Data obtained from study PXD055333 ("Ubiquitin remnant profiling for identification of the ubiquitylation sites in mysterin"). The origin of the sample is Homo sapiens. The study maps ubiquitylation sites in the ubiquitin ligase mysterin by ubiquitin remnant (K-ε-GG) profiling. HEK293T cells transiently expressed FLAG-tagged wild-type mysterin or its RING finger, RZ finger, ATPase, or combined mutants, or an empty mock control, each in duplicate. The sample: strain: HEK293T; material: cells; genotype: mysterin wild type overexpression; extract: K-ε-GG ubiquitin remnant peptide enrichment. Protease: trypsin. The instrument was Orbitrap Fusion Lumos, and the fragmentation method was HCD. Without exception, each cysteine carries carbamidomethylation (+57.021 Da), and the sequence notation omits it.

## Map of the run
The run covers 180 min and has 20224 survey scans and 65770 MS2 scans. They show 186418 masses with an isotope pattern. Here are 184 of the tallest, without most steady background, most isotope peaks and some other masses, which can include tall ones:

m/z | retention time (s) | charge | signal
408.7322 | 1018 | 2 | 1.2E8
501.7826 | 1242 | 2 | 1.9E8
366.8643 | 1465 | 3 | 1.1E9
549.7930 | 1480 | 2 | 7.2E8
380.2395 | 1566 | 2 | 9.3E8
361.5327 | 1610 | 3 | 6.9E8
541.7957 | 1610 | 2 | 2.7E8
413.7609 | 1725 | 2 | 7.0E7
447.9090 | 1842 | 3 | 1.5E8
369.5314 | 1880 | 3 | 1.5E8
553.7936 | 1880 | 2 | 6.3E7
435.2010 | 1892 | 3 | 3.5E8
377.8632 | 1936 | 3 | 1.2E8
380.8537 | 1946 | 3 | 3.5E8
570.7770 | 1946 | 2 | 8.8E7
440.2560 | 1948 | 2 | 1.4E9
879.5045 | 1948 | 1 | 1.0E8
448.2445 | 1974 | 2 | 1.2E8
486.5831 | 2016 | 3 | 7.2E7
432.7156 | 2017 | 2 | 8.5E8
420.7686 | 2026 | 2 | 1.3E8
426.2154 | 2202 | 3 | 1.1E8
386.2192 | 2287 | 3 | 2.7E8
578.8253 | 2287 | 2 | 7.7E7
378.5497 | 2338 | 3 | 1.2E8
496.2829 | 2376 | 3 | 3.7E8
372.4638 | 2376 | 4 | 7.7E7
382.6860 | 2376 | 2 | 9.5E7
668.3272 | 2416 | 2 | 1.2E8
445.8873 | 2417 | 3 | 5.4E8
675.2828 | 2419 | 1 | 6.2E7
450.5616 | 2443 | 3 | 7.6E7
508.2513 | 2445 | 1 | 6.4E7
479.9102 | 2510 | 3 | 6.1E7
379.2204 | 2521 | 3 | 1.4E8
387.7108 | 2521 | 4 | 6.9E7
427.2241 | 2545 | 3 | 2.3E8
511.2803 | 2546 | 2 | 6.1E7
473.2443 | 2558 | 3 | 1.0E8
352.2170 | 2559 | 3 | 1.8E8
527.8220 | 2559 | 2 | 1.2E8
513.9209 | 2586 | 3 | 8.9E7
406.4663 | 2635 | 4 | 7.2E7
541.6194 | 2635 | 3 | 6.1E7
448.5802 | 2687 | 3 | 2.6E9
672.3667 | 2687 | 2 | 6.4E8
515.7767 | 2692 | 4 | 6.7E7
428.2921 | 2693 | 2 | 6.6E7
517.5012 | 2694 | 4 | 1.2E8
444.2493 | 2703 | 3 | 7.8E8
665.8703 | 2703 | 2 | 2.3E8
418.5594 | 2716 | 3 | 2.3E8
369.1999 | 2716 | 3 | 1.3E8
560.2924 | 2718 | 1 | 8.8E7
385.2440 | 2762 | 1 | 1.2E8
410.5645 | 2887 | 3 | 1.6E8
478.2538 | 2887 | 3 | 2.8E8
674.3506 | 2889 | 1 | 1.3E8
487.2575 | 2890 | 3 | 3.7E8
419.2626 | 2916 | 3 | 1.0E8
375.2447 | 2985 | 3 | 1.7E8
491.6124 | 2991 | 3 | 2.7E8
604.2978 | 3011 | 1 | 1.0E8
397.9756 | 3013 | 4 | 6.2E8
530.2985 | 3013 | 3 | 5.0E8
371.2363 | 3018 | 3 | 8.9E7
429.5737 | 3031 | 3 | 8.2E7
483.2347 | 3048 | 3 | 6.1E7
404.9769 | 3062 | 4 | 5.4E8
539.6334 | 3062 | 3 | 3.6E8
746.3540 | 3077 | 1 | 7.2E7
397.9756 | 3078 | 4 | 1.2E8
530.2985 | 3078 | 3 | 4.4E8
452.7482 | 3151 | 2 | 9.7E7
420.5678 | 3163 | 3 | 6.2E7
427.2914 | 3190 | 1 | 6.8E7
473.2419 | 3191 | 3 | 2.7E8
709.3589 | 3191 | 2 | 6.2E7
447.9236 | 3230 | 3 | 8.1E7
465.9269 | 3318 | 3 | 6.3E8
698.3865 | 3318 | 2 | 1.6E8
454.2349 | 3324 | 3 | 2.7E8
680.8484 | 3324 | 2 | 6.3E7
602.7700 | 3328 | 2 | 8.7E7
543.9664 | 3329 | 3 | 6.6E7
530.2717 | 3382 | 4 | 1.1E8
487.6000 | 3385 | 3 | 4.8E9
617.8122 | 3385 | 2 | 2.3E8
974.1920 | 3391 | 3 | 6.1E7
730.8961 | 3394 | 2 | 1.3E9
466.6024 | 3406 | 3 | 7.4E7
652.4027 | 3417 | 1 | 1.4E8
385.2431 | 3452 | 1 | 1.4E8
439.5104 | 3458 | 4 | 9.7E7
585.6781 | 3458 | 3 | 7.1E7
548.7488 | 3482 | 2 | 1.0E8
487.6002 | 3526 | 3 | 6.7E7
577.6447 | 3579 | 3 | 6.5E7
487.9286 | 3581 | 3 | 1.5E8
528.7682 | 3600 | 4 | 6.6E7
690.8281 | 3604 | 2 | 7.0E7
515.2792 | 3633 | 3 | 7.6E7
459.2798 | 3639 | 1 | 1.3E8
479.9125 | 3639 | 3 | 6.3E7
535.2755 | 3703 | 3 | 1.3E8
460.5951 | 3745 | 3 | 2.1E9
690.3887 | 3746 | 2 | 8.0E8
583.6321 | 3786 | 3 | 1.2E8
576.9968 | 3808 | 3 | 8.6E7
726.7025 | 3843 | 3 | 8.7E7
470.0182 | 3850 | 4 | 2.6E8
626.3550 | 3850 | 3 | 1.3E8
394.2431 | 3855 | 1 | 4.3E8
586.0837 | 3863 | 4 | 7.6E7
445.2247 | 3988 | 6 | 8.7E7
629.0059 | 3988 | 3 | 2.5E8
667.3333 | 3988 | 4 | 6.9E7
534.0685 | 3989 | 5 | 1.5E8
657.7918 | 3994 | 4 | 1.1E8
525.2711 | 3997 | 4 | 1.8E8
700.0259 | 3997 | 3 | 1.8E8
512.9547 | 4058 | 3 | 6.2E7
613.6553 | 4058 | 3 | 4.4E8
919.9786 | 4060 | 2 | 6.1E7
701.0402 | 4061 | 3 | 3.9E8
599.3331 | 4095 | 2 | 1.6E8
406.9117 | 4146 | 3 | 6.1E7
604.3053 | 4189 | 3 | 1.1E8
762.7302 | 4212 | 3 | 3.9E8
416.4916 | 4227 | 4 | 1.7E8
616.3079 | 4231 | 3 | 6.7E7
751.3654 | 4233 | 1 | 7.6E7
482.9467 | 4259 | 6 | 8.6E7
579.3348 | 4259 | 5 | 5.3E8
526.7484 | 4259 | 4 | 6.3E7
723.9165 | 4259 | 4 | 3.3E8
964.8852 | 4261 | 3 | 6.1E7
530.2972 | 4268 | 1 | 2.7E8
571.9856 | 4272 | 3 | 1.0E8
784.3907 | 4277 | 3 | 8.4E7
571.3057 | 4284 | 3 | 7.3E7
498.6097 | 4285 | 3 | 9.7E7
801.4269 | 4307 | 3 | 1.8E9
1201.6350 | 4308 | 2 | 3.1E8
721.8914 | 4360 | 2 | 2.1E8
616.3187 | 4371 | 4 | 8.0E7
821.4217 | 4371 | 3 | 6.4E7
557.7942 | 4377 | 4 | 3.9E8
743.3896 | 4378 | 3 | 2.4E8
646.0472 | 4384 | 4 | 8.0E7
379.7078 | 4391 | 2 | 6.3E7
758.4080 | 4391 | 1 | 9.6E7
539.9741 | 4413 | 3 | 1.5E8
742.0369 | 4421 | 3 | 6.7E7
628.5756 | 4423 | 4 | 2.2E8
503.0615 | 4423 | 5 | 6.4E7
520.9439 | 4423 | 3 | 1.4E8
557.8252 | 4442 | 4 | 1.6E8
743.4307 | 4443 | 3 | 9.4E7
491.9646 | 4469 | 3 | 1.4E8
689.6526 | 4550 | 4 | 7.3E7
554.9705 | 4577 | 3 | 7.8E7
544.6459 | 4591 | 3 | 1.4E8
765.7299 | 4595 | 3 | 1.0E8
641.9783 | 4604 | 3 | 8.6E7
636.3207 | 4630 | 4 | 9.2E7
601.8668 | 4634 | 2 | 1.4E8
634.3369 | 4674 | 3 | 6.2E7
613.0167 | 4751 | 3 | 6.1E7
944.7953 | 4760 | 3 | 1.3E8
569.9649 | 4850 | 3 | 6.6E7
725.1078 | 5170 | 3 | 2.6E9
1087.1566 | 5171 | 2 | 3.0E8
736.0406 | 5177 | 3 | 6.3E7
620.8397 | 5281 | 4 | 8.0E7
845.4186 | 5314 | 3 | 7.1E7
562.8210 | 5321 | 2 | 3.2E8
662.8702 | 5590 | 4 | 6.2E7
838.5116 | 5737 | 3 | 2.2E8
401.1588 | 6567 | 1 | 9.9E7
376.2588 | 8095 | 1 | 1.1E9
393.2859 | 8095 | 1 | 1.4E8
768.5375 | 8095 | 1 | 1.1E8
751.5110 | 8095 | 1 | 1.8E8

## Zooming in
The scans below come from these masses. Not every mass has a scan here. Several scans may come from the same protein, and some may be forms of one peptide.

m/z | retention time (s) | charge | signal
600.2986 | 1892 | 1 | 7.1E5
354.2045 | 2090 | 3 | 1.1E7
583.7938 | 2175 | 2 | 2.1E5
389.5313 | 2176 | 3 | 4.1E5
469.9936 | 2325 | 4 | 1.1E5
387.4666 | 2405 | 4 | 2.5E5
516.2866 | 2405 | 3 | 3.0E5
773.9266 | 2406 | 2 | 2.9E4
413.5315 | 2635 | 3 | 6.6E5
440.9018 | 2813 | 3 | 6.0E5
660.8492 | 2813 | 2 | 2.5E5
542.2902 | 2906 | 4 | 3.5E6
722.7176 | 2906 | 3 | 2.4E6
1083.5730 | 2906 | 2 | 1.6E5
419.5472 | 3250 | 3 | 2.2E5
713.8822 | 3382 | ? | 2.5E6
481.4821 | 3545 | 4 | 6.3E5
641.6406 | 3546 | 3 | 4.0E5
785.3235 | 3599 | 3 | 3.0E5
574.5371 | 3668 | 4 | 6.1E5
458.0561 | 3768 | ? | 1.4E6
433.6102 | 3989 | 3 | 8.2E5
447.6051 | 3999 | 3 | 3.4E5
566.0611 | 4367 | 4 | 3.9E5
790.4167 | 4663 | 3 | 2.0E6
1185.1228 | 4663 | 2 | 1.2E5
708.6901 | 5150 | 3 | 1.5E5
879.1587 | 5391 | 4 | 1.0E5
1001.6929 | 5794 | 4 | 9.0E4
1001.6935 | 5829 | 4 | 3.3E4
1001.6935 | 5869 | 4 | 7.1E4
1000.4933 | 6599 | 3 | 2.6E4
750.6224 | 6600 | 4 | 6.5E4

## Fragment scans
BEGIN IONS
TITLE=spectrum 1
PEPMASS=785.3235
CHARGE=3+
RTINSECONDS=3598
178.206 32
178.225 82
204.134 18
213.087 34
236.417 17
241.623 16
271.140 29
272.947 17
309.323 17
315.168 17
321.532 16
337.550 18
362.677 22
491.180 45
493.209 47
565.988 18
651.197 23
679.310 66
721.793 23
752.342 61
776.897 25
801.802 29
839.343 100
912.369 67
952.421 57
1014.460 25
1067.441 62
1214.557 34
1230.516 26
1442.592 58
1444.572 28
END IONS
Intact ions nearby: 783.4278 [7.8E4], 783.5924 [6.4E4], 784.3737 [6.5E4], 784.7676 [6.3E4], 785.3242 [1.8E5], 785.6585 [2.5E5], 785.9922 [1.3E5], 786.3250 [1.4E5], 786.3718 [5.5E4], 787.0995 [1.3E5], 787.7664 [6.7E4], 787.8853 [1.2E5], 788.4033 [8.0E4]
Candidates, best first: {"YK(+114.04)CSVCPDYDLCSVCEGK": 0.99}
From: Sequestosome-1 (SQSTM1, Q13501)
Assigned peaks: 204.134 (y2), 493.209 (y4), 679.310 (y6), 839.343 (y7), 952.421 (y8), 1067.441 (y9), 1230.516 (y10), 1442.592 (y12), 721.793 (y12²⁺), 801.802 (y13²⁺), 752.342 (b5), 912.369 (b6), 315.168 (y3-H2O), 213.087 (int(PD)), 491.180 (int(PDYD))

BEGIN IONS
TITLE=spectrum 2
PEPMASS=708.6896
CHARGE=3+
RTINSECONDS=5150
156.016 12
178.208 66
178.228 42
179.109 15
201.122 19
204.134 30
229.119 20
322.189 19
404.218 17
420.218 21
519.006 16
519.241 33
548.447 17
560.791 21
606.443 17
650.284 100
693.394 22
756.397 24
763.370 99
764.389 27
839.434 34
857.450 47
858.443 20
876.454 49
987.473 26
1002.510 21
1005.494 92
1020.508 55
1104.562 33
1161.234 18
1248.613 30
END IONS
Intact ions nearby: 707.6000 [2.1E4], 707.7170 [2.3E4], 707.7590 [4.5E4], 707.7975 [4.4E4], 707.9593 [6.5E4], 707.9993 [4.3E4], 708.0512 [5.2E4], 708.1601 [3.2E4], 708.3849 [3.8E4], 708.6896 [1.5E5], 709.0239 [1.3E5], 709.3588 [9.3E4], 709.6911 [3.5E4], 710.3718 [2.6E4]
Candidates, best first: {"EK(+114.04)VGEVTYVELLMDAEGK": 0.99}
From: Heterogeneous nuclear ribonucleoprotein M (HNRNPM, P52272)
Assigned peaks: 204.134 (y2), 404.218 (y4), 519.241 (y5), 650.284 (y6), 763.370 (y7), 876.454 (y8), 1005.494 (y9), 1104.562 (y10), 756.397 (b6), 857.450 (b7), 1020.508 (b8), 1248.613 (b10), 858.443 (y8-H2O), 987.473 (y9-H2O), 839.434 (b7-H2O), 420.218 (b7-H2O²⁺), 229.119 (int(EV))

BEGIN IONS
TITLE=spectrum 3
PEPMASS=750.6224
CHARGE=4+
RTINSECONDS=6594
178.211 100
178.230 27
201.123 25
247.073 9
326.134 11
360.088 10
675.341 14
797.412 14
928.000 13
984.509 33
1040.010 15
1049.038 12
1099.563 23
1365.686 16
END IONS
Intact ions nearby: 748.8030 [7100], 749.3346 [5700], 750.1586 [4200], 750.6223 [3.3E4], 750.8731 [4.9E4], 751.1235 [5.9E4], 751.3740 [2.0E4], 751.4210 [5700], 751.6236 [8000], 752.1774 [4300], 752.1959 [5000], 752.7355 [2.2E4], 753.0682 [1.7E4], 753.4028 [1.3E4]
Candidates, best first: {"EVDMVDITEDFLVQAK(+114.04)TYLGEEGKR": 0.60, "other": 0.40}
From: N-terminal Xaa-Pro-Lys N-methyltransferase 1 (NTMT1, Q9BV86), if the peptide is right
Assigned peaks: 675.341 (y6), 1365.686 (y11), 984.509 (y16²⁺), 1049.038 (y17²⁺), 1099.563 (y18²⁺), 1040.010 (y17-H2O²⁺), 326.134 (b3-H2O), 201.123 (a2), 247.073 (int(DM))

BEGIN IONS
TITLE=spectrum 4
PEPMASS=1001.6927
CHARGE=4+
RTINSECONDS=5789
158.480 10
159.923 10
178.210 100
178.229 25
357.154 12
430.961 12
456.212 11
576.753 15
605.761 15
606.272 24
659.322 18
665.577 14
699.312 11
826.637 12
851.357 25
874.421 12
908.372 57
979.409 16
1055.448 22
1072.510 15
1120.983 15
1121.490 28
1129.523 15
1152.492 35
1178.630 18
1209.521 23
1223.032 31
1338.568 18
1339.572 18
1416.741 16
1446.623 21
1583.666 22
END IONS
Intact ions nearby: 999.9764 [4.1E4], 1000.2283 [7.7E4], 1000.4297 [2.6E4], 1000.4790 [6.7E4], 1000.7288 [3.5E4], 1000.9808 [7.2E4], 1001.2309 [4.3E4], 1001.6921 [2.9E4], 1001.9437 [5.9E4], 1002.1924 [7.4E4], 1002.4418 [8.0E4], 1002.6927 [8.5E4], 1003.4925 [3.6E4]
Candidates, best first: {"GIGM(+15.99)GNIGPAGMGMEGIGFGINK(+114.04)MGGMEGPFGGGMENMGR": 0.90}
From: Heterogeneous nuclear ribonucleoprotein M (HNRNPM, P52272)
Assigned peaks: 606.272 (y5), 851.357 (y8), 908.372 (y9), 1055.448 (y10), 1152.492 (y11), 576.753 (y11²⁺), 1209.521 (y12), 1338.568 (y13), 1583.666 (y16), 1120.983 (y21²⁺), 1223.032 (y23²⁺), 659.322 (b7), 1072.510 (b12), 1129.523 (b13), 1446.623 (b16), 357.154 (b4-H2O), 699.312 (b8-NH3), 1121.490 (y21²⁺ iso1), 1339.572 (y13 iso1)

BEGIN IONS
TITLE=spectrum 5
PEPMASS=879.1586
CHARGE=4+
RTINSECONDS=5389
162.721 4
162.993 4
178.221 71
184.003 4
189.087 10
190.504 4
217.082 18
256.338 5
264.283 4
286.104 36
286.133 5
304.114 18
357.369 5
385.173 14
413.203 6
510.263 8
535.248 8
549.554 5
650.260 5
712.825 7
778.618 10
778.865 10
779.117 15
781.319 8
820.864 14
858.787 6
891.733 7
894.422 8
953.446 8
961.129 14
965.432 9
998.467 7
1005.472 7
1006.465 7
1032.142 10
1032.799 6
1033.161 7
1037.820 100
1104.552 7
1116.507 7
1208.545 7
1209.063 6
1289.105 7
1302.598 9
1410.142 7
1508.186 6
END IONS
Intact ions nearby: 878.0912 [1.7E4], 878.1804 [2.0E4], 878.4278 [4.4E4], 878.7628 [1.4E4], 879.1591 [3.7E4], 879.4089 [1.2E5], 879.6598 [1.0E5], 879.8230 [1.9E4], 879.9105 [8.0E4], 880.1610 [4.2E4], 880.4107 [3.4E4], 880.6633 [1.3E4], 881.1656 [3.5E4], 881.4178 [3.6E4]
Candidates, best first: unidentified

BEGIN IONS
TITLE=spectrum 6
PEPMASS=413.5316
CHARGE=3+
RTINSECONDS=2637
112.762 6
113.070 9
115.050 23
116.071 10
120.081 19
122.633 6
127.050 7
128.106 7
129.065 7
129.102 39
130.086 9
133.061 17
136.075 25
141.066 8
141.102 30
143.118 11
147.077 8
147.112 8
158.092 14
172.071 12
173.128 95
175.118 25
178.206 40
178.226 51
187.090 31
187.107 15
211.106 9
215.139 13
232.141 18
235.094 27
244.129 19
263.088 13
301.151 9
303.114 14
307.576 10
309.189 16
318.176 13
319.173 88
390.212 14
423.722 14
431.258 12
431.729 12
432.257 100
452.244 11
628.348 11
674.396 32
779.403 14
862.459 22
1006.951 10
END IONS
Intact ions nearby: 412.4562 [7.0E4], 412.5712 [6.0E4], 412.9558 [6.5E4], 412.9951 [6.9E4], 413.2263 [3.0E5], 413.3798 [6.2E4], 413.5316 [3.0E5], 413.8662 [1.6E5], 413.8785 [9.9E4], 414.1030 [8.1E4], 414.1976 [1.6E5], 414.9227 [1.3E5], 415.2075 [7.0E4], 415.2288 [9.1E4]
Candidates, best first: {"MMNGMK(+114.04)LSGR": 0.99}
From: Heterogeneous nuclear ribonucleoprotein M (HNRNPM, P52272)
Assigned peaks: 175.118 (y1), 232.141 (y2), 319.173 (y3), 432.257 (y4), 674.396 (y5), 862.459 (y7), 431.729 (y7²⁺), 263.088 (b2), 158.092 (y1-NH3), 235.094 (a2), 303.114 (int(MNG))

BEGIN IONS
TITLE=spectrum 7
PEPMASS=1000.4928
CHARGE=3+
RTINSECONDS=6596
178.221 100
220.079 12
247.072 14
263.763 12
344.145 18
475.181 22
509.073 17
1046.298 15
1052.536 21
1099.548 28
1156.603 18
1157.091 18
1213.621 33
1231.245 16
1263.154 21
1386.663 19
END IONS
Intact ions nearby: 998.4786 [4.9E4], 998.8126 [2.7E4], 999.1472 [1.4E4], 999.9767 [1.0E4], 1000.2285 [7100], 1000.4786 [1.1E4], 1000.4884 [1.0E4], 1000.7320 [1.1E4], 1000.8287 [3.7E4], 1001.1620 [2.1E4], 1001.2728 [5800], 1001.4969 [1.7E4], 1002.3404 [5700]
Candidates, best first: {"EVDMVDITEDFLVQAK(+114.04)TYLGEEGKR": 0.60, "other": 0.40}
From: N-terminal Xaa-Pro-Lys N-methyltransferase 1 (NTMT1, Q9BV86), if the peptide is right
Assigned peaks: 1052.536 (y9), 1099.548 (y18²⁺), 1213.621 (y20²⁺), 1263.154 (y21²⁺), 344.145 (b3), 475.181 (b4)

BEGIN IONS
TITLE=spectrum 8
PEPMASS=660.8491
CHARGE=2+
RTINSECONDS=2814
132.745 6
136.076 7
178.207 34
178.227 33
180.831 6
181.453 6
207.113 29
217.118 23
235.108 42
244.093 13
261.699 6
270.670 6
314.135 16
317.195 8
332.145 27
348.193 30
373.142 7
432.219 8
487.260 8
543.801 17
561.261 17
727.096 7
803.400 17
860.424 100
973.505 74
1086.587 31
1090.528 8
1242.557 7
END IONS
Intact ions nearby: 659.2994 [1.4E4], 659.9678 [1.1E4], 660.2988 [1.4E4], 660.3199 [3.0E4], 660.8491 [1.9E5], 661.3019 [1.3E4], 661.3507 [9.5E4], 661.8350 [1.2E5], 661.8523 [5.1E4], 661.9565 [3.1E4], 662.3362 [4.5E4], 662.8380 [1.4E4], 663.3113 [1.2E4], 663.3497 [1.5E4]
Candidates, best first: {"AYLLGK(+114.04)EDAAR": 0.99}
From: Sequestosome-1 (SQSTM1, Q13501)
Assigned peaks: 317.195 (y3), 432.219 (y4), 561.261 (y5), 803.400 (y6), 860.424 (y7), 973.505 (y8), 487.260 (y8²⁺), 1086.587 (y9), 543.801 (y9²⁺), 235.108 (b2), 348.193 (b3), 207.113 (a2), 136.076 (Y immonium)

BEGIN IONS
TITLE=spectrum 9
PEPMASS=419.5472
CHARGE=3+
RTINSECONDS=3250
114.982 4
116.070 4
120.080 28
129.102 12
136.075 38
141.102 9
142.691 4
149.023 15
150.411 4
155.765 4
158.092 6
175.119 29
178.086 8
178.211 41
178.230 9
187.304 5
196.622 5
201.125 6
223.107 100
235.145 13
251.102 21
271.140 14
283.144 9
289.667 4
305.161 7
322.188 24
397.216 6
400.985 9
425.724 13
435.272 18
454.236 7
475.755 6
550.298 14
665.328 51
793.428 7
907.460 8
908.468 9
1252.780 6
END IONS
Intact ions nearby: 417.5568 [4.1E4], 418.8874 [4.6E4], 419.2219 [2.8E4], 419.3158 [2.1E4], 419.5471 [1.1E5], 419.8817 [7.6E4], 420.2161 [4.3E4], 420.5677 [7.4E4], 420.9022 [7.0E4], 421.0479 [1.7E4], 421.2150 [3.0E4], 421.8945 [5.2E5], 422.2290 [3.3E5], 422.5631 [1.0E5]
Candidates, best first: {"SYVK(+114.04)DDIFR": 0.99}
From: Sequestosome-1 (SQSTM1, Q13501)
Assigned peaks: 175.119 (y1), 322.188 (y2), 435.272 (y3), 550.298 (y4), 665.328 (y5), 907.460 (y6), 454.236 (y6²⁺), 251.102 (b2), 158.092 (y1-NH3), 305.161 (y2-NH3), 223.107 (a2), 120.080 (F immonium), 136.075 (Y immonium), 908.468 (y6 iso1)

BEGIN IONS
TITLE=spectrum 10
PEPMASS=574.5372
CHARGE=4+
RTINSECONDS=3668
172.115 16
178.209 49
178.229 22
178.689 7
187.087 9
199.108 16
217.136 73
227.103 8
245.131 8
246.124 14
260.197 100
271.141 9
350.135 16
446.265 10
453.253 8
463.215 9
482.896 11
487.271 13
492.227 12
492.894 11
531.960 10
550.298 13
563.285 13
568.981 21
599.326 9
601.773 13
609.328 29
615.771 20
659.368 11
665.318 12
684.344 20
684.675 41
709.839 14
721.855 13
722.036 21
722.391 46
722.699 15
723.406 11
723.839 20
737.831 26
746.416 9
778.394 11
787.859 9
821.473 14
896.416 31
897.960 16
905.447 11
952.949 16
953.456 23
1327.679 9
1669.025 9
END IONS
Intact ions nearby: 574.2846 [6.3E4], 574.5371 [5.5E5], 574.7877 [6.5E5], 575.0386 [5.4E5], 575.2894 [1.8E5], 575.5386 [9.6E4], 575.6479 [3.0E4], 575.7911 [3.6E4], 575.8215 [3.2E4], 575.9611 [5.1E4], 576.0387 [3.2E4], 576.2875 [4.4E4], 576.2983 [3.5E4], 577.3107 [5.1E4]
Candidates, best first: {"MLK(+114.04)DKFNECGHVLYADIK": 0.75, "MLKDK(+114.04)FNECGHVLYADIK": 0.15}
From: Heterogeneous nuclear ribonucleoprotein M (HNRNPM, P52272)
Assigned peaks for the first candidate: 260.197 (y2), 446.265 (y4), 609.328 (y5), 821.473 (y7), 709.839 (y12²⁺), 684.344 (y16³⁺), 722.036 (y17³⁺), 245.131 (b2), 487.271 (b3), 737.831 (b11²⁺), 492.227 (b11³⁺), 896.416 (y15-NH3²⁺), 217.136 (a2), 350.135 (int(YAD)), 684.675 (y16³⁺ iso1)

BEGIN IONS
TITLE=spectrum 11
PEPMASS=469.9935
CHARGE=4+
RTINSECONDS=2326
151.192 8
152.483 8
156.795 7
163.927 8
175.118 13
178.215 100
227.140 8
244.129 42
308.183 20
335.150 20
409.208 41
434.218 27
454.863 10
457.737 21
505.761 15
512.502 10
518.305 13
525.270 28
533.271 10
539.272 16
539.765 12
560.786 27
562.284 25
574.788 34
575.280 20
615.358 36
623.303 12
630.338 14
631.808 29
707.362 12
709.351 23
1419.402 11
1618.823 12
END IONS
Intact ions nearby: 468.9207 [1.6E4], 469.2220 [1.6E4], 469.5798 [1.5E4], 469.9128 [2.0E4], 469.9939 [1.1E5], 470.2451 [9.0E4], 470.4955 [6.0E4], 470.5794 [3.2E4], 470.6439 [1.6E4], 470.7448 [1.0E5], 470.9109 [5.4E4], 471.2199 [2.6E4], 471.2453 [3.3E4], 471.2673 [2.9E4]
Candidates, best first: {"RGGNRFEPYANPTK(+114.04)R": 0.99}
From: Heterogeneous nuclear ribonucleoprotein M (HNRNPM, P52272)
Assigned peaks: 175.118 (y1), 518.305 (y3), 615.358 (y4), 308.183 (y4²⁺), 409.208 (b7²⁺), 457.737 (b8²⁺), 539.272 (b9²⁺), 574.788 (b10²⁺), 631.808 (b11²⁺), 623.303 (b11-NH3²⁺)

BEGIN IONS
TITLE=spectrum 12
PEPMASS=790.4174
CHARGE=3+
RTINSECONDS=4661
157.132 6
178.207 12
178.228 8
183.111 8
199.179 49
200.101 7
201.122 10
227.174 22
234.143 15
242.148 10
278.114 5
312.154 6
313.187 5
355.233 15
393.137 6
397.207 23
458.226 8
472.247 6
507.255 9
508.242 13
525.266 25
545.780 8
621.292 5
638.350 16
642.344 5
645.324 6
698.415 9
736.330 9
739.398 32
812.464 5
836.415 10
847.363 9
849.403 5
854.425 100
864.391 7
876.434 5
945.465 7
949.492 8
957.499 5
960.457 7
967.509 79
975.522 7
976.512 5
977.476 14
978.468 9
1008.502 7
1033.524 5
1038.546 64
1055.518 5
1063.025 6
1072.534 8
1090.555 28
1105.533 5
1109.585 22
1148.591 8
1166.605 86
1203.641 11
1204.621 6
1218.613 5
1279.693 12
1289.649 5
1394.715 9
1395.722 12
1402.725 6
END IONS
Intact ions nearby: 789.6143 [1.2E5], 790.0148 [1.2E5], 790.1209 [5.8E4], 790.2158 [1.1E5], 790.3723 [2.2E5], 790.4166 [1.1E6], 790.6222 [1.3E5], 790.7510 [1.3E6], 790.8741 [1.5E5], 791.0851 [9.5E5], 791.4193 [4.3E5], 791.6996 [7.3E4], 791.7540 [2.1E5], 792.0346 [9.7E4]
Candidates, best first: {"LLQTK(+114.04)NYDIGAALDTIQYSK": 0.99}
From: Sequestosome-1 (SQSTM1, Q13501)
Assigned peaks: 234.143 (y2), 397.207 (y3), 525.266 (y4), 638.350 (y5), 739.398 (y6), 854.425 (y7), 967.509 (y8), 1038.546 (y9), 1109.585 (y10), 1166.605 (y11), 1279.693 (y12), 1394.715 (y13), 836.415 (y15²⁺), 227.174 (b2), 355.233 (b3), 698.415 (b5), 812.464 (b6), 975.522 (b7), 1090.555 (b8), 545.780 (b8²⁺), 1203.641 (b9), 1402.725 (b12), 507.255 (y4-H2O), 508.242 (y4-NH3), 949.492 (y8-H2O), 1148.591 (y11-H2O), 1063.025 (y18-H2O²⁺), 1072.534 (b8-H2O), 199.179 (a2), 200.101 (int(GAA)), 242.148 (int(LQ)), 278.114 (int(NY)), 313.187 (int(IGAA)), 393.137 (int(NYD)), 458.226 (int(DTIQ)), 1395.722 (y13 iso1)

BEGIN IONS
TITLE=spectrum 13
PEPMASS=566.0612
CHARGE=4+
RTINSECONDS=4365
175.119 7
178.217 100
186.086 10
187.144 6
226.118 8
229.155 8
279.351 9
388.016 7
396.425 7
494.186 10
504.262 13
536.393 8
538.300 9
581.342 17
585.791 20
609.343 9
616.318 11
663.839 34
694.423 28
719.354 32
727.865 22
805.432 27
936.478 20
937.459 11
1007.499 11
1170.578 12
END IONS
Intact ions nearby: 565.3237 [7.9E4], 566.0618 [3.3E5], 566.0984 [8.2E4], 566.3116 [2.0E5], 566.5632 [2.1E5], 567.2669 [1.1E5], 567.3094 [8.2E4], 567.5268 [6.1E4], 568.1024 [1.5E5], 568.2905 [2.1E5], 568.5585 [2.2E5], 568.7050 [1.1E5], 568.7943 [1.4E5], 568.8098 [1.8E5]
Candidates, best first: {"LK(+114.04)PQLLQGVYAMGFNRPSK": 0.90}
From: ATP-dependent RNA helicase DDX19A (DDX19A, Q9NUU7) (or a close relative)
Assigned peaks: 805.432 (y7), 936.478 (y8), 1007.499 (y9), 504.262 (y9²⁺), 1170.578 (y10), 585.791 (y10²⁺), 663.839 (y12²⁺), 727.865 (y13²⁺), 581.342 (b4), 694.423 (b5), 719.354 (y13-NH3²⁺), 186.086 (int(QG)), 226.118 (int(PQ))

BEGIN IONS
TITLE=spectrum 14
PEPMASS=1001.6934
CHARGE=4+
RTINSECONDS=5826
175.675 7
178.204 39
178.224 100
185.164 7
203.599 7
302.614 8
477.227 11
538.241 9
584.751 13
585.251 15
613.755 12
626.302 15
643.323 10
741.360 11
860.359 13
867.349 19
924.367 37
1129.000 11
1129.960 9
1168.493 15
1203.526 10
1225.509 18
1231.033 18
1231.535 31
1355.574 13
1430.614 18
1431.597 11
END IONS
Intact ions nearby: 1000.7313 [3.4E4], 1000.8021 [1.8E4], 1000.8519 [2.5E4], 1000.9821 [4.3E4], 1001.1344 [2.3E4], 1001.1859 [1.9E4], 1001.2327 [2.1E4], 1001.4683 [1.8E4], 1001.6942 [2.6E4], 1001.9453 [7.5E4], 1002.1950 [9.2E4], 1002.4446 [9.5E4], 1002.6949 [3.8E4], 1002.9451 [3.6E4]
Candidates, best first: {"GIGMGNIGPAGMGMEGIGFGINK(+114.04)MGGMEGPFGGGM(+15.99)ENMGR": 0.55, "other": 0.45}
From: Heterogeneous nuclear ribonucleoprotein M (HNRNPM, P52272), if the peptide is right
Assigned peaks: 477.227 (y4), 867.349 (y8), 924.367 (y9), 1168.493 (y11), 584.751 (y11²⁺), 1225.509 (y12), 1129.000 (y21²⁺), 1231.033 (y23²⁺), 643.323 (b7), 1430.614 (b16), 626.302 (b7-NH3), 1355.574 (b15-H2O), 585.251 (y11²⁺ iso1), 1231.535 (y23²⁺ iso1)

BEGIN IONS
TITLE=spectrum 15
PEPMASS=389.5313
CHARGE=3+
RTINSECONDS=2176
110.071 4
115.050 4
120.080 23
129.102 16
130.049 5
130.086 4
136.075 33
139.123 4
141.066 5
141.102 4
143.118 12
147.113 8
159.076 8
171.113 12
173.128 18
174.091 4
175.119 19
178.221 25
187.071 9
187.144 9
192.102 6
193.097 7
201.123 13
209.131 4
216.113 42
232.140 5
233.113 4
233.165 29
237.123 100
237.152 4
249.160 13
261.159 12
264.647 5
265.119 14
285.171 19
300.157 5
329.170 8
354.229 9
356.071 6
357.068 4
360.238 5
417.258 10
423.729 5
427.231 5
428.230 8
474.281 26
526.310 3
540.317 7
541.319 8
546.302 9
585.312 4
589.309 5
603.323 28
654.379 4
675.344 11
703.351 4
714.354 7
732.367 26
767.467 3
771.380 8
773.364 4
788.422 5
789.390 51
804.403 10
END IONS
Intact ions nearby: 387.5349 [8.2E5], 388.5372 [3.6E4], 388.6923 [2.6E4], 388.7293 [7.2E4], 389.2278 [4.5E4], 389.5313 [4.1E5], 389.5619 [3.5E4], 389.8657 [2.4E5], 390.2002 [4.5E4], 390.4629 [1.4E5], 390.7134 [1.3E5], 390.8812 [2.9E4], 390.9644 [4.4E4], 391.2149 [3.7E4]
Candidates, best first: {"TYLGEEGK(+114.04)R": 0.99}
From: N-terminal Xaa-Pro-Lys N-methyltransferase 1 (NTMT1, Q9BV86)
Assigned peaks: 175.119 (y1), 417.258 (y2), 209.131 (y2²⁺), 474.281 (y3), 603.323 (y4), 732.367 (y5), 789.390 (y6), 265.119 (b2), 585.312 (y4-H2O), 714.354 (y5-H2O), 771.380 (y6-H2O), 237.123 (a2), 143.118 (int(LG-CO)), 159.076 (int(GE-CO)), 171.113 (int(LG)), 187.071 (int(GE)), 300.157 (int(LGE)), 136.075 (Y immonium)

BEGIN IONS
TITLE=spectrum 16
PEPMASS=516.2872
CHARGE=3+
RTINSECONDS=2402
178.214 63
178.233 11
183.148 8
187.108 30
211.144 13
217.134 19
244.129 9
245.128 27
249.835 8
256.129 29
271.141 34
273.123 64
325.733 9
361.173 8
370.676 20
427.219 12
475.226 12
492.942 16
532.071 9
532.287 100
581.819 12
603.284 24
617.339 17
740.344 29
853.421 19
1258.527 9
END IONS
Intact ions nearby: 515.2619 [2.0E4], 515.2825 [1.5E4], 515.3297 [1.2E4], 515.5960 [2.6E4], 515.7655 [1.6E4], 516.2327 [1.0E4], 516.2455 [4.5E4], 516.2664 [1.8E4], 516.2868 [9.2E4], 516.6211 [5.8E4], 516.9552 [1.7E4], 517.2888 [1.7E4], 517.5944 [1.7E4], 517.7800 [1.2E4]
Candidates, best first: {"AK(+114.04)AVPLIHQEGNR": 0.99}
From: AH receptor-interacting protein (AIP, O00170)
Assigned peaks: 475.226 (y4), 603.284 (y5), 740.344 (y6), 370.676 (y6²⁺), 853.421 (y7), 427.219 (y7²⁺), 532.287 (y9²⁺), 581.819 (y10²⁺), 617.339 (y11²⁺), 183.148 (int(PL-CO)), 211.144 (int(PL))

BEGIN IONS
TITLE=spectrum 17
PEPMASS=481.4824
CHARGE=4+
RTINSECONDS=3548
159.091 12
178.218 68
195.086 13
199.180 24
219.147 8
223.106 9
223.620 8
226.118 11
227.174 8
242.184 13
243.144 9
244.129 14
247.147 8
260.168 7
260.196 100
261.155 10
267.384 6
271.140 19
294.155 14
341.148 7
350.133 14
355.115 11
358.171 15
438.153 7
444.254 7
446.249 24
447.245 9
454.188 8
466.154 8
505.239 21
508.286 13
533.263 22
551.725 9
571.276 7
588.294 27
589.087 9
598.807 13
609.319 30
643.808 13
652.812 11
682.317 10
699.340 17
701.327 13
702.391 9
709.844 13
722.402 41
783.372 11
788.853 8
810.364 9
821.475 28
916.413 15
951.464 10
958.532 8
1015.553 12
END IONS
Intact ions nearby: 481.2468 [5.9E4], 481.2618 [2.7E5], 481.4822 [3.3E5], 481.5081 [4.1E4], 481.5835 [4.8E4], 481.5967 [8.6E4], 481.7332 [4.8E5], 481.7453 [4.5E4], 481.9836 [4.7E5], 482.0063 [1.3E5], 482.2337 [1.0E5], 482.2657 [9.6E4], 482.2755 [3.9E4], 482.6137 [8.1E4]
Candidates, best first: {"DK(+114.04)FNECGHVLYADIK": 0.99}
From: Heterogeneous nuclear ribonucleoprotein M (HNRNPM, P52272)
Assigned peaks: 260.196 (y2), 609.319 (y5), 722.402 (y6), 821.475 (y7), 958.532 (y8), 1015.553 (y9), 508.286 (y9²⁺), 588.294 (y10²⁺), 652.812 (y11²⁺), 709.844 (y12²⁺), 783.372 (y13²⁺), 358.171 (b2), 505.239 (b3), 551.725 (b8²⁺), 242.184 (y2-H2O), 643.808 (y11-H2O²⁺), 701.327 (y12-NH3²⁺), 341.148 (b2-NH3), 195.086 (int(GH)), 294.155 (int(GHV)), 350.133 (int(YAD)), 355.115 (int(CGH)), 454.188 (int(CGHV))

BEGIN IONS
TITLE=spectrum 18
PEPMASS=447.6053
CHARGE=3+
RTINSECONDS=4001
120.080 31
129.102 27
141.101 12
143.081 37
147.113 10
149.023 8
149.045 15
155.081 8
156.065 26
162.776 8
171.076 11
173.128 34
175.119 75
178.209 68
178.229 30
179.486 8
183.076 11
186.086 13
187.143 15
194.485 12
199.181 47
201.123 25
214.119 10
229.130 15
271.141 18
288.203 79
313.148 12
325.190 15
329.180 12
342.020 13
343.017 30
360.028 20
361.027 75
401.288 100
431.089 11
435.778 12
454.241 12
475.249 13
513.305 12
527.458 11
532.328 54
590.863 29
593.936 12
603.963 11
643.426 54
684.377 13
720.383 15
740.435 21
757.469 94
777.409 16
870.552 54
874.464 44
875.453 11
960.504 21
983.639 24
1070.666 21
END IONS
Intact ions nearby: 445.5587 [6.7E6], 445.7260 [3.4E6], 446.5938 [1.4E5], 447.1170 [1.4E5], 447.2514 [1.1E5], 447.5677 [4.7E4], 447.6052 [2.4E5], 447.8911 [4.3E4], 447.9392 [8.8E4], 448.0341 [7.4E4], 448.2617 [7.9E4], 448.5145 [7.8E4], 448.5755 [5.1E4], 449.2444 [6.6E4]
Candidates, best first: {"AAQSLLNK(+114.04)LIR": 0.99}
From: ATP-dependent RNA helicase DDX19A (DDX19A, Q9NUU7) (or a close relative)
Assigned peaks: 175.119 (y1), 288.203 (y2), 401.288 (y3), 643.426 (y4), 757.469 (y5), 870.552 (y6), 435.778 (y6²⁺), 983.639 (y7), 1070.666 (y8), 143.081 (b2), 271.141 (b3), 740.435 (y5-NH3), 590.863 (y9-H2O²⁺), 173.128 (int(SL-CO)), 201.123 (int(SL)), 329.180 (int(QSL))

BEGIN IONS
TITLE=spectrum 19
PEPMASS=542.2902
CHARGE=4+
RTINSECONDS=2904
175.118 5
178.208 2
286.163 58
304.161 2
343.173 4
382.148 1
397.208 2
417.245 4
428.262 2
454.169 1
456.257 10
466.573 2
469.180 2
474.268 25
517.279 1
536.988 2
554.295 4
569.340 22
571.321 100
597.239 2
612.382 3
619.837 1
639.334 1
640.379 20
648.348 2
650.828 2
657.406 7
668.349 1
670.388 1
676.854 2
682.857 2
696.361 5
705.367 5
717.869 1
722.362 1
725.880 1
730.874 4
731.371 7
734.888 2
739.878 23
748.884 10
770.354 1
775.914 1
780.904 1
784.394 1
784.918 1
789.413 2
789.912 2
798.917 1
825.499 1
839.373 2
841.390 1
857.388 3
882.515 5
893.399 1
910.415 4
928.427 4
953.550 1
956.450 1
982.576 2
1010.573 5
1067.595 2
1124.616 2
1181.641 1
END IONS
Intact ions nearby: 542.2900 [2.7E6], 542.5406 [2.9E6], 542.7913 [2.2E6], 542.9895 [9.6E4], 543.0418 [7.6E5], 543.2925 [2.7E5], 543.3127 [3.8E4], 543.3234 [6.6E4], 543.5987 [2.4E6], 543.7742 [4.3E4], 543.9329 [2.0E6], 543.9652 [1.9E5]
Candidates, best first: {"RGEIIAK(+114.04)QGGGGGGGSVPGIER": 0.99}
From: Heterogeneous nuclear ribonucleoprotein M (HNRNPM, P52272)
Assigned peaks: 175.118 (y1), 304.161 (y2), 417.245 (y3), 474.268 (y4), 571.321 (y5), 286.163 (y5²⁺), 670.388 (y6), 343.173 (b3), 456.257 (b4), 569.340 (b5), 640.379 (b6), 882.515 (b7), 1010.573 (b8), 1067.595 (b9), 1124.616 (b10), 1181.641 (b11), 619.837 (b12²⁺), 648.348 (b13²⁺), 676.854 (b14²⁺), 705.367 (b15²⁺), 748.884 (b16²⁺), 554.295 (y5-NH3), 639.334 (b13-H2O²⁺), 696.361 (b15-H2O²⁺), 739.878 (b16-H2O²⁺), 789.413 (b17-H2O²⁺), 428.262 (a4), 612.382 (a6), 982.576 (a8), 397.208 (int(PGIE)), 789.912 (b17-H2O²⁺ iso1)

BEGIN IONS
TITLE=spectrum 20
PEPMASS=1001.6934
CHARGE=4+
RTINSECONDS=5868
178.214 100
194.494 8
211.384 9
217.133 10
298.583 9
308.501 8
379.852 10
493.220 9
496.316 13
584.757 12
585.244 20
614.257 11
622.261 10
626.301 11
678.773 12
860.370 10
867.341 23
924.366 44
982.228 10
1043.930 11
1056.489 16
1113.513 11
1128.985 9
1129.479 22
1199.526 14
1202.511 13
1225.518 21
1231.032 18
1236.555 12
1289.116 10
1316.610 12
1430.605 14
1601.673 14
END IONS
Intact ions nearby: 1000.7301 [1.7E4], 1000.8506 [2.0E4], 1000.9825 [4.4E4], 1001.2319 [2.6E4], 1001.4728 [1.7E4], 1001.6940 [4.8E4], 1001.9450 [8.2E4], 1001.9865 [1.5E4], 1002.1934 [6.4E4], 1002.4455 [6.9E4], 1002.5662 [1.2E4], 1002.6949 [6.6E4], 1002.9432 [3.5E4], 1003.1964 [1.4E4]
Candidates, best first: {"GIGMGNIGPAGMGMEGIGFGINK(+114.04)MGGMEGPFGGGMENM(+15.99)GR": 0.90}
From: Heterogeneous nuclear ribonucleoprotein M (HNRNPM, P52272)
Assigned peaks: 493.220 (y4), 622.261 (y5), 867.341 (y8), 924.366 (y9), 584.757 (y11²⁺), 1225.518 (y12), 1043.930 (y19²⁺), 1128.985 (y21²⁺), 1202.511 (y22²⁺), 1231.032 (y23²⁺), 1056.489 (b12), 1113.513 (b13), 1430.605 (b16), 860.370 (y9-CH4SO), 626.301 (b7-NH3), 1316.610 (b27-H2O²⁺), 1129.479 (y21²⁺ iso1)

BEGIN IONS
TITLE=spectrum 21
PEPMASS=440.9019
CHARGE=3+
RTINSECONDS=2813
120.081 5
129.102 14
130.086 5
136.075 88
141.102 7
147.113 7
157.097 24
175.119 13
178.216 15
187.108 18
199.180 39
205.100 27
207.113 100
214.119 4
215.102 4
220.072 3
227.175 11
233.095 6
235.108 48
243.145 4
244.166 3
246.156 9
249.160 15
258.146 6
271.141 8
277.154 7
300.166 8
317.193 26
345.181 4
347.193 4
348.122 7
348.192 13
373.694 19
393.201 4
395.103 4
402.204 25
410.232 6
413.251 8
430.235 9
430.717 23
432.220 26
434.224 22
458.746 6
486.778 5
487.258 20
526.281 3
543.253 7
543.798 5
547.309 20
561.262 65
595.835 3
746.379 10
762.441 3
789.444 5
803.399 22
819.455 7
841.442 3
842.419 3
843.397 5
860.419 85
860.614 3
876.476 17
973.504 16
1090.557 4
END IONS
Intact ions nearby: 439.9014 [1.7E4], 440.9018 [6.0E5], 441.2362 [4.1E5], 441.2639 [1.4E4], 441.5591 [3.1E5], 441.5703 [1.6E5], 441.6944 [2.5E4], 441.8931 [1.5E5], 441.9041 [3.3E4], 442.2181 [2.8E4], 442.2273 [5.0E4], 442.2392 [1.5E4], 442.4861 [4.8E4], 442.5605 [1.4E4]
The same neutral mass as scan 8, at another charge and at about the same time. Recurring here: scan 8's y3, y4, y5, y6, y7, y8, y8²⁺ and y9²⁺.
Candidates, best first: {"AYLLGK(+114.04)EDAAR": 0.99}
From: Sequestosome-1 (SQSTM1, Q13501)
Assigned peaks: 175.119 (y1), 246.156 (y2), 317.193 (y3), 432.220 (y4), 561.262 (y5), 803.399 (y6), 402.204 (y6²⁺), 860.419 (y7), 430.717 (y7²⁺), 973.504 (y8), 487.258 (y8²⁺), 543.798 (y9²⁺), 235.108 (b2), 348.192 (b3), 300.166 (y3-NH3), 543.253 (y5-H2O), 393.201 (y6-H2O²⁺), 843.397 (y7-NH3), 207.113 (a2), 199.180 (int(LL-CO)), 227.175 (int(LL)), 249.160 (int(YL-CO)), 277.154 (int(YL)), 413.251 (int(LGK(+114.04))), 136.075 (Y immonium)

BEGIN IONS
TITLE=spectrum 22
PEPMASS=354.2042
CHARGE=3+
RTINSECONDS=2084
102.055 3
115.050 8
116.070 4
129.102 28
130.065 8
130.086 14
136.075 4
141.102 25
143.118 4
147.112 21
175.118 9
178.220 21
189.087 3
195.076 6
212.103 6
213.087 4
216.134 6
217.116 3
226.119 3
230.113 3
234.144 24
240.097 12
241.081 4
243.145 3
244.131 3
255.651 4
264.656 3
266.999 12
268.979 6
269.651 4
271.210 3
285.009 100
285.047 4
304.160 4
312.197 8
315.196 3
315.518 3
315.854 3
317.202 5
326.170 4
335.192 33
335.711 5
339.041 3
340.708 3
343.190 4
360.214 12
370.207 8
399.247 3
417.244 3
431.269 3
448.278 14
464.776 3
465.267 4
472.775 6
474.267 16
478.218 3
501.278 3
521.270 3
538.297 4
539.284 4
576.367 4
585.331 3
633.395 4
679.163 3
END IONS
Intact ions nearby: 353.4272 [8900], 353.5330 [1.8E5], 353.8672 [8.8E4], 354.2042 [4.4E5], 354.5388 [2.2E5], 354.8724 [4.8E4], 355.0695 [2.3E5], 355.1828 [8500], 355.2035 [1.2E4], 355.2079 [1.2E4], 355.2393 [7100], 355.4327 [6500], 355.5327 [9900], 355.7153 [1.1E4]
Candidates, best first: no peptide assigned

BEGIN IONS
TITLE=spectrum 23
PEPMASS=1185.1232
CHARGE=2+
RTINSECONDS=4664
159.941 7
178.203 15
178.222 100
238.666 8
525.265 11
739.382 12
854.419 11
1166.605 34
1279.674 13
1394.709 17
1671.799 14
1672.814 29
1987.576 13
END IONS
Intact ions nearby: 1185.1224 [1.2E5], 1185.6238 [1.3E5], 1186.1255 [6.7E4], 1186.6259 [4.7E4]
Same neutral mass as scan 12, in a different charge state and at about the same time. Shared peaks include that scan's y4, y6, y7, y11, y12 and y13.
Candidates, best first: {"LLQTK(+114.04)NYDIGAALDTIQYSK": 0.90}
From: Sequestosome-1 (SQSTM1, Q13501)
Assigned peaks: 525.265 (y4), 739.382 (y6), 854.419 (y7), 1166.605 (y11), 1279.674 (y12), 1394.709 (y13), 1671.799 (y15)

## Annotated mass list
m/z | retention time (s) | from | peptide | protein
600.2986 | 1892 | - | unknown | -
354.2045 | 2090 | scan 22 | unknown | -
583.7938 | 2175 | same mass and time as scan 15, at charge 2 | TYLGEEGK(+114.04)R | NTMT1
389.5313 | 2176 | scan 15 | TYLGEEGK(+114.04)R | NTMT1
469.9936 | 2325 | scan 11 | RGGNRFEPYANPTK(+114.04)R | HNRNPM
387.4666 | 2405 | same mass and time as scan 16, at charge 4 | AK(+114.04)AVPLIHQEGNR | AIP
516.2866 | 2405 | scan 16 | AK(+114.04)AVPLIHQEGNR | AIP
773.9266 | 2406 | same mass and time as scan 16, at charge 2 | AK(+114.04)AVPLIHQEGNR | AIP
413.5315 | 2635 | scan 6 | MMNGMK(+114.04)LSGR | HNRNPM
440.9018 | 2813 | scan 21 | AYLLGK(+114.04)EDAAR | SQSTM1
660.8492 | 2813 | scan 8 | AYLLGK(+114.04)EDAAR | SQSTM1
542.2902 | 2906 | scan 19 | RGEIIAK(+114.04)QGGGGGGGSVPGIER | HNRNPM
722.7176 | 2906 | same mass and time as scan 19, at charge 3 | RGEIIAK(+114.04)QGGGGGGGSVPGIER | HNRNPM
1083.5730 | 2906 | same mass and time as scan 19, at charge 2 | RGEIIAK(+114.04)QGGGGGGGSVPGIER | HNRNPM
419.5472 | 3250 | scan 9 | SYVK(+114.04)DDIFR | SQSTM1
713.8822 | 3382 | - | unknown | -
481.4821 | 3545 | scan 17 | DK(+114.04)FNECGHVLYADIK | HNRNPM
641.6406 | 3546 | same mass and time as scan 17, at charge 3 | DK(+114.04)FNECGHVLYADIK | HNRNPM
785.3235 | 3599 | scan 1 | YK(+114.04)CSVCPDYDLCSVCEGK | SQSTM1
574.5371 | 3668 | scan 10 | MLK(+114.04)DKFNECGHVLYADIK (site uncertain) | HNRNPM
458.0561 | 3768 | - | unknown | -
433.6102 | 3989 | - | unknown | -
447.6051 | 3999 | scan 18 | AAQSLLNK(+114.04)LIR | DDX19A (or a close relative)
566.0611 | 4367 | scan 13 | LK(+114.04)PQLLQGVYAMGFNRPSK | DDX19A (or a close relative)
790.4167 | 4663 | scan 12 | LLQTK(+114.04)NYDIGAALDTIQYSK | SQSTM1
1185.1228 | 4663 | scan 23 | LLQTK(+114.04)NYDIGAALDTIQYSK | SQSTM1
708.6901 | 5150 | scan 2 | EK(+114.04)VGEVTYVELLMDAEGK | HNRNPM
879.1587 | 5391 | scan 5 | unknown | -
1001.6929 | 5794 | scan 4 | GIGM(+15.99)GNIGPAGMGMEGIGFGINK(+114.04)MGGMEGPFGGGMENMGR | HNRNPM
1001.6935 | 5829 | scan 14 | GIGMGNIGPAGMGMEGIGFGINK(+114.04)MGGMEGPFGGGM(+15.99)ENMGR (uncertain) | HNRNPM, if the peptide is right
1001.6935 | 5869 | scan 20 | GIGMGNIGPAGMGMEGIGFGINK(+114.04)MGGMEGPFGGGMENM(+15.99)GR | HNRNPM
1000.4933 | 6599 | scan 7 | EVDMVDITEDFLVQAK(+114.04)TYLGEEGKR (uncertain) | NTMT1, if the peptide is right
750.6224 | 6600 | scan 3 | EVDMVDITEDFLVQAK(+114.04)TYLGEEGKR (uncertain) | NTMT1, if the peptide is right

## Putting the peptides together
- Scans 1, 8, 9, 12, 21 and 23: 4 peptides of Sequestosome-1 (SQSTM1, Q13501). These scans cover residues 8-18, 88-96, 140-157 and 416-435 of its 440 residues.
- Scans 2, 4, 6, 10, 11, 17, 19 and 20: 7 peptides of Heterogeneous nuclear ribonucleoprotein M (HNRNPM, P52272). These scans cover residues 56-70, 93-110, 323-362, 382-403, 668-685 and 711-720 of its 730 residues. Scan 14 may belong here too.
- Scans 13 and 18: 2 peptides of ATP-dependent RNA helicase DDX19A (DDX19A, Q9NUU7). These scans cover residues 56-66 and 98-116 of its 478 residues. Each could also come from a close relative.